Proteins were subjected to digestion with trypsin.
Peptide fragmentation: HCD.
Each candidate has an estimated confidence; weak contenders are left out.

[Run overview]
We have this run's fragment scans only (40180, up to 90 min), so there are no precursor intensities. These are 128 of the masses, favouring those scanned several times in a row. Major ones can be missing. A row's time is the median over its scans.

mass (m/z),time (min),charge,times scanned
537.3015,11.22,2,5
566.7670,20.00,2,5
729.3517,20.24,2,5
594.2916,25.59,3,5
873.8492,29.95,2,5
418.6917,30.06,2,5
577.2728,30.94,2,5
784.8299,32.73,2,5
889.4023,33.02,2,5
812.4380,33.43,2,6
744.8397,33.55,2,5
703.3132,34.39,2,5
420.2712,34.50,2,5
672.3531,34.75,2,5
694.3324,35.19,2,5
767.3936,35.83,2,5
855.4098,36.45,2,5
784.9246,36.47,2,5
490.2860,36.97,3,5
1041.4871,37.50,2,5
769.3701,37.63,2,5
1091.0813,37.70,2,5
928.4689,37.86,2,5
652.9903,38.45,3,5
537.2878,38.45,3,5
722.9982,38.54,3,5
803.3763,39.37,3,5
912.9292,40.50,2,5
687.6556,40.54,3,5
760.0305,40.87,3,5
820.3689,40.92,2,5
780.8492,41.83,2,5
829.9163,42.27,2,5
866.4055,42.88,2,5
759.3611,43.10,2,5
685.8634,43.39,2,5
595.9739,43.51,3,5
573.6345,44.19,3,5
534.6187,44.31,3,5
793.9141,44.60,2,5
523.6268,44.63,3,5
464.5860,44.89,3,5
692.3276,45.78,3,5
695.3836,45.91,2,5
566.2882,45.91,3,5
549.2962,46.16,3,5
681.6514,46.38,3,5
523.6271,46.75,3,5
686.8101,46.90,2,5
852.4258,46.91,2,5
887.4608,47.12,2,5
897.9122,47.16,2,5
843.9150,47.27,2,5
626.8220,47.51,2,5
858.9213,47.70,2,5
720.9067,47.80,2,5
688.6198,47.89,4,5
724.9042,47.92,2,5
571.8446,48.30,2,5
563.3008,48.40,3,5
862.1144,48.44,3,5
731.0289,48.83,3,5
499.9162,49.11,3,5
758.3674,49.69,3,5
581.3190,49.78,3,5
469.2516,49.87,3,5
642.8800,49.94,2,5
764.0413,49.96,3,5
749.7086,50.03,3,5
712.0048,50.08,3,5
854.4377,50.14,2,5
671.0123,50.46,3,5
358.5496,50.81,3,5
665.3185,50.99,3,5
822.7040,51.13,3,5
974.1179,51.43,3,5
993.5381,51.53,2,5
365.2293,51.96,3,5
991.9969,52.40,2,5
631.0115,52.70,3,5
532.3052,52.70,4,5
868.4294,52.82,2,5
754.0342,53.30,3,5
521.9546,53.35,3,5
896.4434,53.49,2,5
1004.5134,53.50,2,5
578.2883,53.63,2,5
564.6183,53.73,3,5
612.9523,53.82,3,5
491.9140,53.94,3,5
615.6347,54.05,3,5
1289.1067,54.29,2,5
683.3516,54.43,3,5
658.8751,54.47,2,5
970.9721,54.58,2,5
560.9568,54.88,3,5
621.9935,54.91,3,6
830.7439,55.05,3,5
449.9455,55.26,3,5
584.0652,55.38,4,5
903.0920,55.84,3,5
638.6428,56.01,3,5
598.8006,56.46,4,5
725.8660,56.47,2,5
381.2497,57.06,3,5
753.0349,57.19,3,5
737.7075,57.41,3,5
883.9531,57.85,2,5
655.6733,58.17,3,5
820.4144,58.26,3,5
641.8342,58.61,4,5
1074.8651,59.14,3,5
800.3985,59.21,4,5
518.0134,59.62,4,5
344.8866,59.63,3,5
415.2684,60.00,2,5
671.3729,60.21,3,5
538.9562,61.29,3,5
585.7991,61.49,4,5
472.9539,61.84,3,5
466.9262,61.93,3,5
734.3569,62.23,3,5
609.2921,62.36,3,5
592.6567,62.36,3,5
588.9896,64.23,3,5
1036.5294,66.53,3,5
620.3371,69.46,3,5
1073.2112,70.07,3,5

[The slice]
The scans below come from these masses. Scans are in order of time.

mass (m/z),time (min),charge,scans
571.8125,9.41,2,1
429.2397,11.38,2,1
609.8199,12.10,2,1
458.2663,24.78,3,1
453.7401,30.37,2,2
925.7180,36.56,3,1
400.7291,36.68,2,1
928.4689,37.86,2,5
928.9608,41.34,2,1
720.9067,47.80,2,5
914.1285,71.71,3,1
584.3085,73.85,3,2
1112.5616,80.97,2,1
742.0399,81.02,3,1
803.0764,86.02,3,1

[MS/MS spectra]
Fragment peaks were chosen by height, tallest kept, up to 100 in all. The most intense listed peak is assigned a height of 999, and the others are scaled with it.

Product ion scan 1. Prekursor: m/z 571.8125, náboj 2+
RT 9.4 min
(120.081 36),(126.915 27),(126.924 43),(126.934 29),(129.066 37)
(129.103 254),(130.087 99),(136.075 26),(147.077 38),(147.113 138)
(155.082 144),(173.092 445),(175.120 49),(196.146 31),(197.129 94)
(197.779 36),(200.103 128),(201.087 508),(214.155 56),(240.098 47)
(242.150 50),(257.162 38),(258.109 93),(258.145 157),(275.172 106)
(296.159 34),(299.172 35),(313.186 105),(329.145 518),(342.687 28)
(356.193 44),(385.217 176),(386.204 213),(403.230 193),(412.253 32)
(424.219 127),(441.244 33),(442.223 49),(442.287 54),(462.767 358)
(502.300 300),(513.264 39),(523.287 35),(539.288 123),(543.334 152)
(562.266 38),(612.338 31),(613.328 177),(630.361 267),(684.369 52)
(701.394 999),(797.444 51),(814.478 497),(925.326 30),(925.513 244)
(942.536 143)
Peptide call: AEQLAQVQQK
Est. probability: 99%
Interpreted peaks:
mz,ion
147.113,y_1 +K
275.172,y_2 +Q
403.230,y_3 +Q
502.300,y_4 +V
630.361,y_5 +Q
701.394,y_6 +A
814.478,y_7 +L
942.536,y_8 +Q
201.087,b_2 +AE
329.145,b_3 +Q
513.264,b_5 +LA
129.103,y_1-H2O
130.087,y_1-NH3
257.162,y_2-H2O
258.145,y_2-NH3
385.217,y_3-H2O
386.204,y_3-NH3
613.328,y_5-NH3
684.369,y_6-NH3
342.687,y_6-NH3²⁺
797.444,y_7-NH3
925.513,y_8-NH3
424.219,b_4-H2O
173.092,a_2
200.103,internal-AQ
214.155,internal-QL-CO
240.098,internal-EQ-H2O
242.150,internal-QL
258.109,internal-EQ
299.172,internal-AQV
313.186,internal-QLA
356.193,internal-QVQ
412.253,internal-LAQV
441.244,internal-QLAQ

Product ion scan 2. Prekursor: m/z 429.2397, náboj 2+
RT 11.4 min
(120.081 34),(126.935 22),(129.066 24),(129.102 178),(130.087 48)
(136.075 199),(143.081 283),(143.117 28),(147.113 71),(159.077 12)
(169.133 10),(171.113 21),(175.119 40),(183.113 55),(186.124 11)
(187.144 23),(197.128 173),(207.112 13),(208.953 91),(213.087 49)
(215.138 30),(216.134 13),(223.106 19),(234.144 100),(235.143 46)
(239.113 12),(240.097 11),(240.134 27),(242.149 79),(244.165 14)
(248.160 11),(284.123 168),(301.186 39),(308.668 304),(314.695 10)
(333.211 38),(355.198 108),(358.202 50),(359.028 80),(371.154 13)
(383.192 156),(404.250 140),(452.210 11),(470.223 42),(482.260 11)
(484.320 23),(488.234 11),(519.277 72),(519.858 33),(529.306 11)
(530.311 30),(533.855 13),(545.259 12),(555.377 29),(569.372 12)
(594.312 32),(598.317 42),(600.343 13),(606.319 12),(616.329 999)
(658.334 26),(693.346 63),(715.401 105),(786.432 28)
Peptide call: AAVPDAVSK
Est. probability: 99%
Interpreted peaks:
mz,ion
147.113,y_1 +K
234.144,y_2 +S
333.211,y_3 +V
404.250,y_4 +A
519.277,y_5 +D
616.329,y_6 +P
308.668,y_6²⁺
715.401,y_7 +V
358.202,y_7²⁺
786.432,y_8 +A
143.081,b_2 +AA
242.149,b_3 +V
129.102,y_1-H2O
130.087,y_1-NH3
216.134,y_2-H2O
598.317,y_6-H2O
606.319,b_7-H2O
143.117,internal-AV-CO
169.133,internal-VP-CO
171.113,internal-AV
197.128,internal-VP
213.087,internal-PD
284.123,internal-PDA
383.192,internal-AVPD
470.223,internal-PDAVS

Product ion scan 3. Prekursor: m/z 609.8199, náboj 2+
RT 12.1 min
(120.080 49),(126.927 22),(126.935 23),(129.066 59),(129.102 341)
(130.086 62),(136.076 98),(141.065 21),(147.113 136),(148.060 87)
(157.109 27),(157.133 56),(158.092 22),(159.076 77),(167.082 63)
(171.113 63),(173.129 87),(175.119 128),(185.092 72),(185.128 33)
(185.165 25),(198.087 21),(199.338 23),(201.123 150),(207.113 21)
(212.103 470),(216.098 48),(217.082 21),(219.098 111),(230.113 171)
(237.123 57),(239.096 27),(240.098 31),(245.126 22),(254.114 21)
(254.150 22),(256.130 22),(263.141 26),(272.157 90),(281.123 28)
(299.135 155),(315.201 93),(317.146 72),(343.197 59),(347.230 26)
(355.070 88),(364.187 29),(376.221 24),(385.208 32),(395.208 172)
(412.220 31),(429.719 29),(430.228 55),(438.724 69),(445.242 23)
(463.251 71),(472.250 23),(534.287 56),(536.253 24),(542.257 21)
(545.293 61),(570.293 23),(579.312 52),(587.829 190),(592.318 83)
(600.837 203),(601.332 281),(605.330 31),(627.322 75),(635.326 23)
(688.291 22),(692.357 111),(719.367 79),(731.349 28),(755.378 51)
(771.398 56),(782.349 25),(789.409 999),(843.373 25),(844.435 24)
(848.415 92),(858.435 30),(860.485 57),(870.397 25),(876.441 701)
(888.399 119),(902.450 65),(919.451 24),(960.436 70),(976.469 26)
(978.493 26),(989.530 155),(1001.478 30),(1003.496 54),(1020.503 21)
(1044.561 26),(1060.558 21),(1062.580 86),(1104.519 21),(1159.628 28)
Peptide call: ASALSPSAASGATK
Est. probability: 99%
Interpreted peaks:
mz,ion
147.113,y_1 +K
376.221,y_4 +GAT
463.251,y_5 +S
534.287,y_6 +A
605.330,y_7 +A
692.357,y_8 +S
789.409,y_9 +P
395.208,y_9²⁺
876.441,y_10 +S
438.724,y_10²⁺
989.530,y_11 +L
1060.558,y_12 +A
159.076,b_2 +AS
230.113,b_3 +A
343.197,b_4 +L
430.228,b_5 +S
129.102,y_1-H2O
130.086,y_1-NH3
445.242,y_5-H2O
771.398,y_9-H2O
858.435,y_10-H2O
429.719,y_10-H2O²⁺
141.065,b_2-H2O
212.103,b_3-H2O
412.220,b_5-H2O
315.201,a_4
129.066,internal-GA
157.133,internal-AL-CO
167.082,internal-SP-H2O
173.129,internal-LS-CO
185.092,internal-SP
185.128,internal-AL
198.087,internal-ASG-H2O
201.123,internal-LS
216.098,internal-ASG
256.130,internal-PSA
317.146,internal-SAAS
385.208,internal-LSPS

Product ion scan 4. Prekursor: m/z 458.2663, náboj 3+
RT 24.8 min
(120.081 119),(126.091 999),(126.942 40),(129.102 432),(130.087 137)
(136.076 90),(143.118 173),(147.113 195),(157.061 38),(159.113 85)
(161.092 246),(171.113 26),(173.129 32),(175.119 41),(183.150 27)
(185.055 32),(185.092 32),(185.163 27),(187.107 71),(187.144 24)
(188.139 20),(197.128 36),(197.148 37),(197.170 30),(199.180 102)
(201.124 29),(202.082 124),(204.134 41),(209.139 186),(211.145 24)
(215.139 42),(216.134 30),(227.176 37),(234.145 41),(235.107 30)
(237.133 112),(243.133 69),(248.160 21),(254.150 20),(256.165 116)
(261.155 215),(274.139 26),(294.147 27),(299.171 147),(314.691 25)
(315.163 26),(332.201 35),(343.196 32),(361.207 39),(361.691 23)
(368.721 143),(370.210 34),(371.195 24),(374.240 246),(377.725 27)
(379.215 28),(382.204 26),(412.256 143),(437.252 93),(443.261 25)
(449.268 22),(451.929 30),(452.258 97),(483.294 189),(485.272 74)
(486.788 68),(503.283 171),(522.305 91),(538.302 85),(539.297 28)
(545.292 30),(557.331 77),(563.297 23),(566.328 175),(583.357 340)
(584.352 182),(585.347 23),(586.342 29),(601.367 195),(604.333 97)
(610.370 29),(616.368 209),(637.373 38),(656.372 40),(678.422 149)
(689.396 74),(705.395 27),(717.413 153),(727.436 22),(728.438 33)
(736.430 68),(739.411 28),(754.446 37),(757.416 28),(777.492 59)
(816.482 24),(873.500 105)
Peptide call: SNLKNVTLELGGK
Est. probability: 99%
Interpreted peaks:
mz,ion
147.113,y_1 +K
204.134,y_2 +G
261.155,y_3 +G
374.240,y_4 +L
503.283,y_5 +E
616.368,y_6 +L
717.413,y_7 +T
816.482,y_8 +V
202.082,b_2 +SN
315.163,b_3 +L
443.261,b_4 +K
656.372,b_6 +NV
757.416,b_7 +T
379.215,b_7²⁺
129.102,y_1-H2O
130.087,y_1-NH3
187.107,y_2-NH3
485.272,y_5-H2O
185.055,b_2-NH3
539.297,b_5-H2O
739.411,b_7-H2O
370.210,b_7-H2O²⁺
452.258,precursor-H2O³⁺

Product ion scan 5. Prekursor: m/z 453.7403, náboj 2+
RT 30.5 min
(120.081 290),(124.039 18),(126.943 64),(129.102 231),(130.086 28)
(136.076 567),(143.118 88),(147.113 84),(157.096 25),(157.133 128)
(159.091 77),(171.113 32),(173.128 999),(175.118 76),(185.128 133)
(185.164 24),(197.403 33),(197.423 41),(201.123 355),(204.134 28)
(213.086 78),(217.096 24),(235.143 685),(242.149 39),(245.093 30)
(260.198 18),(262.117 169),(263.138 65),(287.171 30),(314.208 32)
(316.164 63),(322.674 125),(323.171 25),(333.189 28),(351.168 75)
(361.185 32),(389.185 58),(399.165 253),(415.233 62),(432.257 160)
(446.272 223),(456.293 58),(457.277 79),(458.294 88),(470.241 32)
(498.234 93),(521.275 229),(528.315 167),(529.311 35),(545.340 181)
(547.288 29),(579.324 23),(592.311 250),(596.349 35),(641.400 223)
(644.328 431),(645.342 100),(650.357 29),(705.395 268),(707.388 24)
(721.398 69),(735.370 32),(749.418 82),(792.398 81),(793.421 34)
Peptide call: unidentified

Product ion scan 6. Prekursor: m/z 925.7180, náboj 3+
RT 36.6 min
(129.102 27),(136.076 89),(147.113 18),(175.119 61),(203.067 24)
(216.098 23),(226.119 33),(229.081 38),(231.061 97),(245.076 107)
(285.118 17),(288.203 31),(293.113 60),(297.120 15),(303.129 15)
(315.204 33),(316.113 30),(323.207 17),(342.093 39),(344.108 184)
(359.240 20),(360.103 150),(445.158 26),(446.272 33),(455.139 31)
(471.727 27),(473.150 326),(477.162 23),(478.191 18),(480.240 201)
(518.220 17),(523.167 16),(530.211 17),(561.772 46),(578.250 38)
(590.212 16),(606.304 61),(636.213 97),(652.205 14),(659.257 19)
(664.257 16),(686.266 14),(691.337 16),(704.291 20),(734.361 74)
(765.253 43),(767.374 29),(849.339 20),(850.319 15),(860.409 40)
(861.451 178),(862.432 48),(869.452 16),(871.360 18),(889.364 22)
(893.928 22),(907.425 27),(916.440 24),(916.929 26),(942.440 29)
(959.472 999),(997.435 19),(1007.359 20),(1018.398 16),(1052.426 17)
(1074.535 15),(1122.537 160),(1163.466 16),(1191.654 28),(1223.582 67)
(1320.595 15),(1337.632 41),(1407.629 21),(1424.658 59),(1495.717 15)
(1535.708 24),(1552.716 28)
Peptide call: (ac)-ADDEYEGQGESGASNTYPQQC(cam)SALR
Est. probability: 99%
Interpreted peaks:
mz,ion
175.119,y_1 +R
288.203,y_2 +L
359.240,y_3 +A
446.272,y_4 +S
606.304,y_5 +C(cam)
734.361,y_6 +Q
959.472,y_8 +PQ
480.240,y_8²⁺
1122.537,y_9 +Y
561.772,y_9²⁺
1223.582,y_10 +T
1337.632,y_11 +N
1424.658,y_12 +S
1552.716,y_14 +GA
229.081,b_2 +(ac)-AD
344.108,b_3 +D
473.150,b_4 +E
636.213,b_5 +Y
765.253,b_6 +E
1007.359,b_9 +GQG
942.440,y_8-NH3
471.727,y_8-NH3²⁺
1320.595,y_11-NH3
1407.629,y_12-NH3
997.435,y_19-NH3²⁺
455.139,b_4-H2O
316.113,a_3
445.158,a_4
203.067,internal-DD-CO
216.098,internal-NT
226.119,internal-PQ
231.061,internal-DD
245.076,internal-DE
285.118,internal-SNT-H2O
293.113,internal-EY
303.129,internal-SNT
342.093,internal-DDE-H2O
360.103,internal-DDE
478.191,internal-YEGQ
523.167,internal-DDEY
136.076,Imm-Y

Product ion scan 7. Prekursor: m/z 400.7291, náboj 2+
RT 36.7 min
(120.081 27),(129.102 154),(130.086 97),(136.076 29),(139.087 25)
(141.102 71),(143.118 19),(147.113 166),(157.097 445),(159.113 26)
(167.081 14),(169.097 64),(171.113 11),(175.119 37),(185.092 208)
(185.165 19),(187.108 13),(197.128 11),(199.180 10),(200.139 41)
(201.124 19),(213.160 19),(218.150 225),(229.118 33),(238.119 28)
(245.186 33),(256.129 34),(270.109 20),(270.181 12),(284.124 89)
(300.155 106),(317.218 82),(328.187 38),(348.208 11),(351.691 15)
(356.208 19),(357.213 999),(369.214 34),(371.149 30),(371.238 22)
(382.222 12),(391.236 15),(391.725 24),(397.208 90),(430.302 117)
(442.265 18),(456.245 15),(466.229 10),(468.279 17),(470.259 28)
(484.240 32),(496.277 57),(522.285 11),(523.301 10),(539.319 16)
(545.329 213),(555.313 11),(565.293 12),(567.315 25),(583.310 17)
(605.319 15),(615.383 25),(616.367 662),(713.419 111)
Peptide call: SPADLVAK
Est. probability: 99%
Interpreted peaks:
mz,ion
147.113,y_1 +K
218.150,y_2 +A
317.218,y_3 +V
430.302,y_4 +L
545.329,y_5 +D
616.367,y_6 +A
713.419,y_7 +P
357.213,y_7²⁺
185.092,b_2 +SP
256.129,b_3 +A
484.240,b_5 +DL
583.310,b_6 +V
129.102,y_1-H2O
130.086,y_1-NH3
200.139,y_2-H2O
201.124,y_2-NH3
348.208,y_7-H2O²⁺
167.081,b_2-H2O
238.119,b_3-H2O
466.229,b_5-H2O
565.293,b_6-H2O
157.097,a_2
456.245,a_5
555.313,a_6
391.725,precursor-H2O²⁺
141.102,internal-PA-CO
143.118,internal-VA-CO
169.097,internal-PA
171.113,internal-VA
185.165,internal-LV-CO
213.160,internal-LV
229.118,internal-DL
284.124,internal-PAD
300.155,internal-ADL
328.187,internal-DLV
397.208,internal-PADL
496.277,internal-PADLV
567.315,internal-PADLVA

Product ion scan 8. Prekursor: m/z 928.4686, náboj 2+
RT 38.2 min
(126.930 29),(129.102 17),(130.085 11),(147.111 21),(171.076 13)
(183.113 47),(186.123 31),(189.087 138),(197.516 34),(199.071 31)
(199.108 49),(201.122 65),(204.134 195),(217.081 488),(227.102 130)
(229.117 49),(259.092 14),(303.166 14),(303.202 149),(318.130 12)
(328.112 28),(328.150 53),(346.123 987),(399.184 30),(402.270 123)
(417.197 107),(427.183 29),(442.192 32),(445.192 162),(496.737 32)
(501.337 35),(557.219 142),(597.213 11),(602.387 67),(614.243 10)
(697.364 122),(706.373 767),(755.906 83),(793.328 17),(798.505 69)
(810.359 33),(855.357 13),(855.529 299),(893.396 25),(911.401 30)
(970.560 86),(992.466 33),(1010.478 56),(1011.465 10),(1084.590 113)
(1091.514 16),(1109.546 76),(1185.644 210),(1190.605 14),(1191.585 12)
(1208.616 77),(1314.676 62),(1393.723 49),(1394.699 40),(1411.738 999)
Peptide call: SEEVPETNDGPVTVVVGK
Est. probability: 99%
Interpreted peaks:
mz,ion
147.111,y_1 +K
204.134,y_2 +G
303.202,y_3 +V
402.270,y_4 +V
501.337,y_5 +V
602.387,y_6 +T
798.505,y_8 +PV
855.529,y_9 +G
970.560,y_10 +D
1084.590,y_11 +N
1185.644,y_12 +T
1314.676,y_13 +E
1411.738,y_14 +P
706.373,y_14²⁺
755.906,y_15²⁺ +V
217.081,b_2 +SE
346.123,b_3 +E
445.192,b_4 +V
129.102,y_1-H2O
130.085,y_1-NH3
186.123,y_2-H2O
1393.723,y_14-H2O
697.364,y_14-H2O²⁺
199.071,b_2-H2O
328.112,b_3-H2O
427.183,b_4-H2O
189.087,a_2
318.130,a_3
417.197,a_4
183.113,internal-VT-H2O
199.108,internal-PE-CO
201.122,internal-VT
227.102,internal-PE
229.117,internal-EV
259.092,internal-EE
328.150,internal-PET
442.192,internal-PETN
557.219,internal-PETND
614.243,internal-PETNDG

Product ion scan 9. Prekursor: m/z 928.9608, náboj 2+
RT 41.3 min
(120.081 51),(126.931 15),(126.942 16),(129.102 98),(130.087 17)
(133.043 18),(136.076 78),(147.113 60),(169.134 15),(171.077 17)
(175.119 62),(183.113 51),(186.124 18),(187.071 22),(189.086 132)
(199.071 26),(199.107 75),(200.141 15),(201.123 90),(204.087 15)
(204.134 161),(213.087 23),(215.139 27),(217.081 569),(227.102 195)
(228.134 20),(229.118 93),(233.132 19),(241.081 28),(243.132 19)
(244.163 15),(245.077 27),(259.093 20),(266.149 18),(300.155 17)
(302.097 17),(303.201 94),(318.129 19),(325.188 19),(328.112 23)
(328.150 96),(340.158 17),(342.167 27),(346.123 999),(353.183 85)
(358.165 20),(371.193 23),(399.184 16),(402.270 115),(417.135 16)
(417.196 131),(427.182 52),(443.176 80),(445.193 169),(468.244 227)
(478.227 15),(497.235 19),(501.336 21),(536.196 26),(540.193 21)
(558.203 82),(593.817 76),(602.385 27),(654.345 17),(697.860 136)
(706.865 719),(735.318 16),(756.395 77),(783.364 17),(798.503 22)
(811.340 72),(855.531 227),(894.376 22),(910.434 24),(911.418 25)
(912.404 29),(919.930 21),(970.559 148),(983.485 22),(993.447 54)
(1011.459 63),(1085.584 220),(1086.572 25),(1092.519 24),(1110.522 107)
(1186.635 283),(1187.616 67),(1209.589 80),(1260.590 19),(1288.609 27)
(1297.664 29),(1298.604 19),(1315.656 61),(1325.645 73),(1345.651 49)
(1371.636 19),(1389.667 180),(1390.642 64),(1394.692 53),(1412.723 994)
Relative to scan 8, the neutral mass is about 0.98 Da heavier. The peaks in common include scan 8's y_2, y_3, y_4, y_5, y_6, y_8, y_9 and y_10. Moved by the same mass, divided by the ion's charge: scan 8's y_11 to 1085.584, y_12 to 1186.635, y_13 to 1315.656, y_14 to 1412.723, y_14²⁺ to 706.865.
Peptide call: SEEVPETN(deam)DGPVTVVVGK
Est. probability: 99%
Interpreted peaks:
mz,ion
147.113,y_1 +K
204.134,y_2 +G
303.201,y_3 +V
402.270,y_4 +V
501.336,y_5 +V
602.385,y_6 +T
798.503,y_8 +PV
855.531,y_9 +G
970.559,y_10 +D
1085.584,y_11 +N(deam)
1186.635,y_12 +T
593.817,y_12²⁺
1315.656,y_13 +E
1412.723,y_14 +P
706.865,y_14²⁺
756.395,y_15²⁺ +V
217.081,b_2 +SE
346.123,b_3 +E
445.193,b_4 +V
129.102,y_1-H2O
130.087,y_1-NH3
186.124,y_2-H2O
1297.664,y_13-H2O
1394.692,y_14-H2O
697.860,y_14-H2O²⁺
199.071,b_2-H2O
328.112,b_3-H2O
427.182,b_4-H2O
189.086,a_2
318.129,a_3
417.196,a_4
183.113,internal-VT-H2O
199.107,internal-PE-CO
201.123,internal-VT
227.102,internal-PE
229.118,internal-EV
241.081,internal-EE-H2O
259.093,internal-EE
328.150,internal-PET
443.176,internal-PETN(deam)
558.203,internal-PETN(deam)D

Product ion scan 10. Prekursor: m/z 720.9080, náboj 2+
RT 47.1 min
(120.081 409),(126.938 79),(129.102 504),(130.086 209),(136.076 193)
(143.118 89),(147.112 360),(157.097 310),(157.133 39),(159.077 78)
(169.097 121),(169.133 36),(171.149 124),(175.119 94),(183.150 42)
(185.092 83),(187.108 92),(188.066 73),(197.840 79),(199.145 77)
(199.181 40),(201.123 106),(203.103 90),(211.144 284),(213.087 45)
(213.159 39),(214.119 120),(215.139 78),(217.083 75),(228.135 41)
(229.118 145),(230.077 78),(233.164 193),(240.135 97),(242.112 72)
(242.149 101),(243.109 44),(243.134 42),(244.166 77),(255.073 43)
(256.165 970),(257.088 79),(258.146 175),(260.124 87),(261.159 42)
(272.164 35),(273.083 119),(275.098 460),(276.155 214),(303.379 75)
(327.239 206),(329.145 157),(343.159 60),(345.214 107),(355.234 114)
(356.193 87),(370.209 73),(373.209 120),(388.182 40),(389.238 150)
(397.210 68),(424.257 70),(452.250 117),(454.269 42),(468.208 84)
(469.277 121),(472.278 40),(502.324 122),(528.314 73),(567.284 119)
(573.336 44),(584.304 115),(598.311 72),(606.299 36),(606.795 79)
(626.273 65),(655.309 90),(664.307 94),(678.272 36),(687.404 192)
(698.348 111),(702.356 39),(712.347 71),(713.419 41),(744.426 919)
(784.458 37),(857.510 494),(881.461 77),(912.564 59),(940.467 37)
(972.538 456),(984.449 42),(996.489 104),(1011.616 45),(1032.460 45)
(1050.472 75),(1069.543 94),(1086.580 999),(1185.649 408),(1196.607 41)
Peptide call: VGVVNDLGGQLIEK
Est. probability: 99%
Interpreted peaks:
mz,ion
147.112,y_1 +K
276.155,y_2 +E
389.238,y_3 +I
502.324,y_4 +L
687.404,y_6 +GQ
744.426,y_7 +G
857.510,y_8 +L
972.538,y_9 +D
1086.580,y_10 +N
1185.649,y_11 +V
157.097,b_2 +VG
256.165,b_3 +V
355.234,b_4 +V
469.277,b_5 +N
584.304,b_6 +D
130.086,y_1-NH3
258.146,y_2-H2O
1069.543,y_10-NH3
452.250,b_5-NH3
129.102,a_2
327.239,a_4
171.149,internal-VV-CO
199.145,internal-VV
201.123,internal-DL-CO
214.119,internal-VN
215.139,internal-IE-CO
228.135,internal-LGG
229.118,internal-DL
230.077,internal-ND
242.149,internal-QL
243.109,internal-GGQ
243.134,internal-IE
329.145,internal-VND
343.159,internal-NDL
356.193,internal-LGGQ
370.209,internal-GVVN

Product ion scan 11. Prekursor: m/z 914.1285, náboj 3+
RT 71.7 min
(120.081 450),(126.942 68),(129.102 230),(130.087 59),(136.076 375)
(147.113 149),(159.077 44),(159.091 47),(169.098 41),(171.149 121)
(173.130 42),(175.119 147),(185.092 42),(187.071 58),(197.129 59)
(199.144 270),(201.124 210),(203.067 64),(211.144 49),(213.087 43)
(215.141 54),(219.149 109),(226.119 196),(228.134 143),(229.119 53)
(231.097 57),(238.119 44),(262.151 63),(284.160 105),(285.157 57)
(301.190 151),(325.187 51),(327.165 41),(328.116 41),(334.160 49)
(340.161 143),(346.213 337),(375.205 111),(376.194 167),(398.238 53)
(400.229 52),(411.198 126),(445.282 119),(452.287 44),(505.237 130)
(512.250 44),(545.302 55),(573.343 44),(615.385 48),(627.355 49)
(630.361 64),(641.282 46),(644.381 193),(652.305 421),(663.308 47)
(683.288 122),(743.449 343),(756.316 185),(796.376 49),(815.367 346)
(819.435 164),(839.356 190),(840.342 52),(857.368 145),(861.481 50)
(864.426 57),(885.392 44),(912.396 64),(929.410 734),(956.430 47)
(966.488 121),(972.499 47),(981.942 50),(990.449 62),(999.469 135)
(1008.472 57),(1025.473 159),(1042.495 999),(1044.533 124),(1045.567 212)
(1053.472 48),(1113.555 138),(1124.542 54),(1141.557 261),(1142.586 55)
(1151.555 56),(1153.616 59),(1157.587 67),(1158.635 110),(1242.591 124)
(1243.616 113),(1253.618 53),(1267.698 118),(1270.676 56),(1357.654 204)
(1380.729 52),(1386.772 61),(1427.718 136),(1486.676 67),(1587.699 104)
Peptide call: VVFVQGLPQNATEDTVLNYFENSR
Est. probability: 99%
Interpreted peaks:
mz,ion
175.119,y_1 +R
262.151,y_2 +S
376.194,y_3 +N
505.237,y_4 +E
652.305,y_5 +F
815.367,y_6 +Y
929.410,y_7 +N
1042.495,y_8 +L
1141.557,y_9 +V
1486.676,y_12 +EDT
999.469,y_17²⁺
199.144,b_2 +VV
346.213,b_3 +F
445.282,b_4 +V
573.343,b_5 +Q
630.361,b_6 +G
743.449,b_7 +L
1025.473,y_8-NH3
1124.542,y_9-NH3
990.449,y_17-H2O²⁺
171.149,a_2
173.130,internal-TV-CO
201.124,internal-TV
211.144,internal-LP
213.087,internal-TE-H2O
226.119,internal-PQ
228.134,internal-VQ
231.097,internal-TE
285.157,internal-VQG
340.161,internal-PQN
375.205,internal-FVQ
398.238,internal-VQGL
411.198,internal-PQNA
512.250,internal-PQNAT
120.081,Imm-F
136.076,Imm-Y

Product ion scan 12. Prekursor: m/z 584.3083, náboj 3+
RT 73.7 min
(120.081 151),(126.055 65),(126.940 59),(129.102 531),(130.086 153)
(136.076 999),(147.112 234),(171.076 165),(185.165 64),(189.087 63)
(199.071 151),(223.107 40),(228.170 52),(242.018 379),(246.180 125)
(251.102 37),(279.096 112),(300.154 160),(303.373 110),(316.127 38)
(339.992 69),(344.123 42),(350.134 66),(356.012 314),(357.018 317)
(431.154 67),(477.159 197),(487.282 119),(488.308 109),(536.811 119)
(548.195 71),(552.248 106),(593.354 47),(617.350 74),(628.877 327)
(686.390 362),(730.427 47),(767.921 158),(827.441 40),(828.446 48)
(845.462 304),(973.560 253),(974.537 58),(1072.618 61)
Peptide call: ESYDALVKDLEELVK
Est. probability: 99%
Interpreted peaks:
mz,ion
147.112,y_1 +K
246.180,y_2 +V
488.308,y_4 +EL
617.350,y_5 +E
730.427,y_6 +L
845.462,y_7 +D
973.560,y_8 +K
487.282,y_8²⁺
1072.618,y_9 +V
536.811,y_9²⁺
593.354,y_10²⁺ +L
628.877,y_11²⁺ +A
686.390,y_12²⁺ +D
767.921,y_13²⁺ +Y
129.102,y_1-H2O
130.086,y_1-NH3
228.170,y_2-H2O
827.441,y_7-H2O
828.446,y_7-NH3
199.071,b_2-H2O
477.159,b_4-H2O
548.195,b_5-H2O
189.087,a_2
223.107,internal-SY-CO
251.102,internal-SY
279.096,internal-YD
300.154,internal-DAL
350.134,internal-YDA
136.076,Imm-Y

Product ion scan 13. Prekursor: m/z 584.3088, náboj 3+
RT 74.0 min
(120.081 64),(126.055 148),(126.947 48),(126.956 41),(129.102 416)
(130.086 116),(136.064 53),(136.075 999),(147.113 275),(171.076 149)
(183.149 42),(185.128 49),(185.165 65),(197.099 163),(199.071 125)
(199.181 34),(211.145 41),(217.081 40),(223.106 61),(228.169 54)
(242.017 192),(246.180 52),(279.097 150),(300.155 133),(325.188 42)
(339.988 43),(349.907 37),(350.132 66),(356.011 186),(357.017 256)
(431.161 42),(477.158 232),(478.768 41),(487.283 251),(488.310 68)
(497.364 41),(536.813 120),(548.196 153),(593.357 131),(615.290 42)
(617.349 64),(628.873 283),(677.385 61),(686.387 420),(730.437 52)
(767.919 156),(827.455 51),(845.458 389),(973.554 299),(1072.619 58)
The same precursor as scan 12 and at about the same time. The peaks in common include scan 12's y_8, y_8²⁺, y_9, y_9²⁺, y_10²⁺, y_11²⁺, y_12²⁺ and y_13²⁺.
Peptide call: ESYDALVKDLEELVK
Est. probability: 99%
Interpreted peaks:
mz,ion
147.113,y_1 +K
246.180,y_2 +V
488.310,y_4 +EL
617.349,y_5 +E
730.437,y_6 +L
845.458,y_7 +D
973.554,y_8 +K
487.283,y_8²⁺
1072.619,y_9 +V
536.813,y_9²⁺
593.357,y_10²⁺ +L
628.873,y_11²⁺ +A
686.387,y_12²⁺ +D
767.919,y_13²⁺ +Y
217.081,b_2 +ES
129.102,y_1-H2O
130.086,y_1-NH3
228.169,y_2-H2O
827.455,y_7-H2O
478.768,y_8-NH3²⁺
677.385,y_12-H2O²⁺
199.071,b_2-H2O
477.158,b_4-H2O
548.196,b_5-H2O
185.128,internal-AL
279.097,internal-YD
300.155,internal-DAL
350.132,internal-YDA
136.075,Imm-Y

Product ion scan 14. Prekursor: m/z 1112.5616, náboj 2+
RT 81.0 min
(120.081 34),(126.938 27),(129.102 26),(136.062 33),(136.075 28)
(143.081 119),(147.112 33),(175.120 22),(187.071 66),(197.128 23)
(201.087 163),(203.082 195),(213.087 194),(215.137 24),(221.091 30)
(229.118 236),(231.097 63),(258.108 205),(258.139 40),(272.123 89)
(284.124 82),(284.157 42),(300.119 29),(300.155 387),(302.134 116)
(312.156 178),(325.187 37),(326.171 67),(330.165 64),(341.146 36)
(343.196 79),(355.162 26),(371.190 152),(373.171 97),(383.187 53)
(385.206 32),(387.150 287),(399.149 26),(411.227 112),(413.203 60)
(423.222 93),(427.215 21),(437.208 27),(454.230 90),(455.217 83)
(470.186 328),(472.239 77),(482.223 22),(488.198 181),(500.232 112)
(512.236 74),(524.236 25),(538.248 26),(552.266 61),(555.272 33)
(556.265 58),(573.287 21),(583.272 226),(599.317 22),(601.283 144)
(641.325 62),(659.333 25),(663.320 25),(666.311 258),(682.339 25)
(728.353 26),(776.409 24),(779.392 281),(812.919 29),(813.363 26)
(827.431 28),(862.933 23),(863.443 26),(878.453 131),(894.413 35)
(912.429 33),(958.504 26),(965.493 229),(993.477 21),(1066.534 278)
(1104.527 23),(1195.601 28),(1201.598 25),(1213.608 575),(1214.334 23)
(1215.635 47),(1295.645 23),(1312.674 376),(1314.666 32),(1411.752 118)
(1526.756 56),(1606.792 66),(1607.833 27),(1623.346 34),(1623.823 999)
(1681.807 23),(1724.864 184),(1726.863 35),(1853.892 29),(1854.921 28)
Peptide call: IDAAETPDVVFTSVLNEFEK
Est. probability: 75%
Interpreted peaks:
mz,ion
147.112,y_1 +K
423.222,y_3 +FE
552.266,y_4 +E
666.311,y_5 +N
779.392,y_6 +L
878.453,y_7 +V
965.493,y_8 +S
1066.534,y_9 +T
1213.608,y_10 +F
1312.674,y_11 +V
1411.752,y_12 +V
1526.756,y_13 +D
1623.823,y_14 +P
1724.864,y_15 +T
862.933,y_15²⁺
1853.892,y_16 +E
229.118,b_2 +ID
300.155,b_3 +A
371.190,b_4 +A
500.232,b_5 +E
601.283,b_6 +T
813.363,b_8 +PD
912.429,b_9 +V
129.102,y_1-H2O
1195.601,y_10-H2O
1295.645,y_11-NH3
1606.792,y_14-NH3
482.223,b_5-H2O
583.272,b_6-H2O
894.413,b_9-H2O
993.477,b_10-H2O
343.196,a_4
472.239,a_5
573.287,a_6
143.081,internal-AA
187.071,internal-DA
201.087,internal-AE
213.087,internal-PD
231.097,internal-ET
258.108,internal-DAA
272.123,internal-AAE
284.124,internal-AET-H2O
302.134,internal-AET
312.156,internal-PDV
373.171,internal-AAET
387.150,internal-DAAE
413.203,internal-TPDV
120.081,Imm-F

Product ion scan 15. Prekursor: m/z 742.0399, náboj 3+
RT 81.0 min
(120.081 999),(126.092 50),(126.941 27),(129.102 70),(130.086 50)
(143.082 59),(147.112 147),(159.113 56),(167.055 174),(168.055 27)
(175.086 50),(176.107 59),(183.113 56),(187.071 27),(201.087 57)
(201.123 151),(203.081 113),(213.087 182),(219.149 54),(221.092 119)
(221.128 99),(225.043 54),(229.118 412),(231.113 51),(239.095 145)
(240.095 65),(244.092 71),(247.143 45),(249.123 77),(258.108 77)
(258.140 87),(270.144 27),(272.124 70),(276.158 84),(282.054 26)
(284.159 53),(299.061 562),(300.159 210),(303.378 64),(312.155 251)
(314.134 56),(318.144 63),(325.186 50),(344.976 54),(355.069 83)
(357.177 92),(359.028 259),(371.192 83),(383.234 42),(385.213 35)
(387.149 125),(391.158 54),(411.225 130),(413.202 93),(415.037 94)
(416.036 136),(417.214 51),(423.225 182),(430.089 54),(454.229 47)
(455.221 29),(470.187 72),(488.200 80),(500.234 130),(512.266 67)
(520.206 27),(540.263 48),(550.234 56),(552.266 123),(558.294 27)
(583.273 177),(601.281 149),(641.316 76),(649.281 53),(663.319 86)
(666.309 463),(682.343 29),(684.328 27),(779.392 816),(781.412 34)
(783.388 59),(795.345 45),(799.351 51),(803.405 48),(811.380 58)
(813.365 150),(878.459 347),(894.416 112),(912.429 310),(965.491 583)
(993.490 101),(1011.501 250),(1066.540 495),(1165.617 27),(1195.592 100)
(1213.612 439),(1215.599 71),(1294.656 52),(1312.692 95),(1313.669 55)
Peptide call: IDAAETPDVVFTSVLNEFEK
Est. probability: 75%
Interpreted peaks:
mz,ion
147.112,y_1 +K
276.158,y_2 +E
423.225,y_3 +F
552.266,y_4 +E
666.309,y_5 +N
779.392,y_6 +L
878.459,y_7 +V
965.491,y_8 +S
1066.540,y_9 +T
1213.612,y_10 +F
229.118,b_2 +ID
300.159,b_3 +A
371.192,b_4 +A
500.234,b_5 +E
601.281,b_6 +T
813.365,b_8 +PD
912.429,b_9 +V
1011.501,b_10 +V
129.102,y_1-H2O
130.086,y_1-NH3
649.281,y_5-NH3
1195.592,y_10-H2O
1294.656,y_11-H2O
803.405,y_14-H2O²⁺
583.273,b_6-H2O
795.345,b_8-H2O
894.416,b_9-H2O
993.490,b_10-H2O
201.123,a_2
143.082,internal-AA
187.071,internal-DA
201.087,internal-AE
213.087,internal-PD
219.149,internal-VF-CO
221.128,internal-FT-CO
231.113,internal-FT-H2O
244.092,internal-NE
247.143,internal-VF
249.123,internal-FT
258.108,internal-DAA
272.124,internal-AAE
312.155,internal-PDV
314.134,internal-TPD
357.177,internal-LNE
387.149,internal-DAAE
391.158,internal-NEF
411.225,internal-PDVV
413.202,internal-TPDV
520.206,internal-NEFE
558.294,internal-PDVVF
120.081,Imm-F

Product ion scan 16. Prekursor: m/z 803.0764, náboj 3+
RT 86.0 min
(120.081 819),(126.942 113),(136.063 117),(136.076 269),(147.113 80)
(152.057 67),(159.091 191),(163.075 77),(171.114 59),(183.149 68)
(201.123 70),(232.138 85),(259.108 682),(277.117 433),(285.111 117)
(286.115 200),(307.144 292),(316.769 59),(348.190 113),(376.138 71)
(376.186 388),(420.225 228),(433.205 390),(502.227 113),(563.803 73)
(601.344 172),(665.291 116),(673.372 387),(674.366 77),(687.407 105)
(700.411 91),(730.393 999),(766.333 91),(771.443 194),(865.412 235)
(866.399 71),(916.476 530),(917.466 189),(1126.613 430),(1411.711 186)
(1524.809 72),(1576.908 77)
Peptide call: (ac)-SFVGSYTVIGGGNPLWGPGVIC(cam)K
Est. probability: 99%
Interpreted peaks:
mz,ion
147.113,y_1 +K
307.144,y_2 +C(cam)
420.225,y_3 +I
673.372,y_6 +PGV
730.393,y_7 +G
916.476,y_8 +W
1126.613,y_10 +PL
563.803,y_10²⁺
1411.711,y_14
1524.809,y_15 +I
277.117,b_2 +(ac)-SF
376.186,b_3 +V
433.205,b_4 +G
259.108,b_2-H2O
502.227,b_5-H2O
665.291,b_6-H2O
766.333,b_7-H2O
865.412,b_8-H2O
348.190,a_3
171.114,internal-IG
201.123,internal-TV
286.115,internal-GGGN
120.081,Imm-F
136.076,Imm-Y
159.091,Imm-W

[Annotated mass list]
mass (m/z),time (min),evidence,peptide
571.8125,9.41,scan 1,AEQLAQVQQK
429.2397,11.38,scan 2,AAVPDAVSK
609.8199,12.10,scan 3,ASALSPSAASGATK
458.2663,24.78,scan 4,SNLKNVTLELGGK
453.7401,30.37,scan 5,unlabelled
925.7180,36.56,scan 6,(ac)-ADDEYEGQGESGASNTYPQQC(cam)SALR
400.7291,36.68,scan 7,SPADLVAK
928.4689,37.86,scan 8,SEEVPETNDGPVTVVVGK
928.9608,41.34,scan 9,SEEVPETN(deam)DGPVTVVVGK
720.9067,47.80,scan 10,VGVVNDLGGQLIEK
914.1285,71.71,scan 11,VVFVQGLPQNATEDTVLNYFENSR
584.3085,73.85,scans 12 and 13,ESYDALVKDLEELVK
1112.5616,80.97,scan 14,IDAAETPDVVFTSVLNEFEK (uncertain)
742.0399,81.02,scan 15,IDAAETPDVVFTSVLNEFEK (uncertain)
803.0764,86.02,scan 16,(ac)-SFVGSYTVIGGGNPLWGPGVIC(cam)K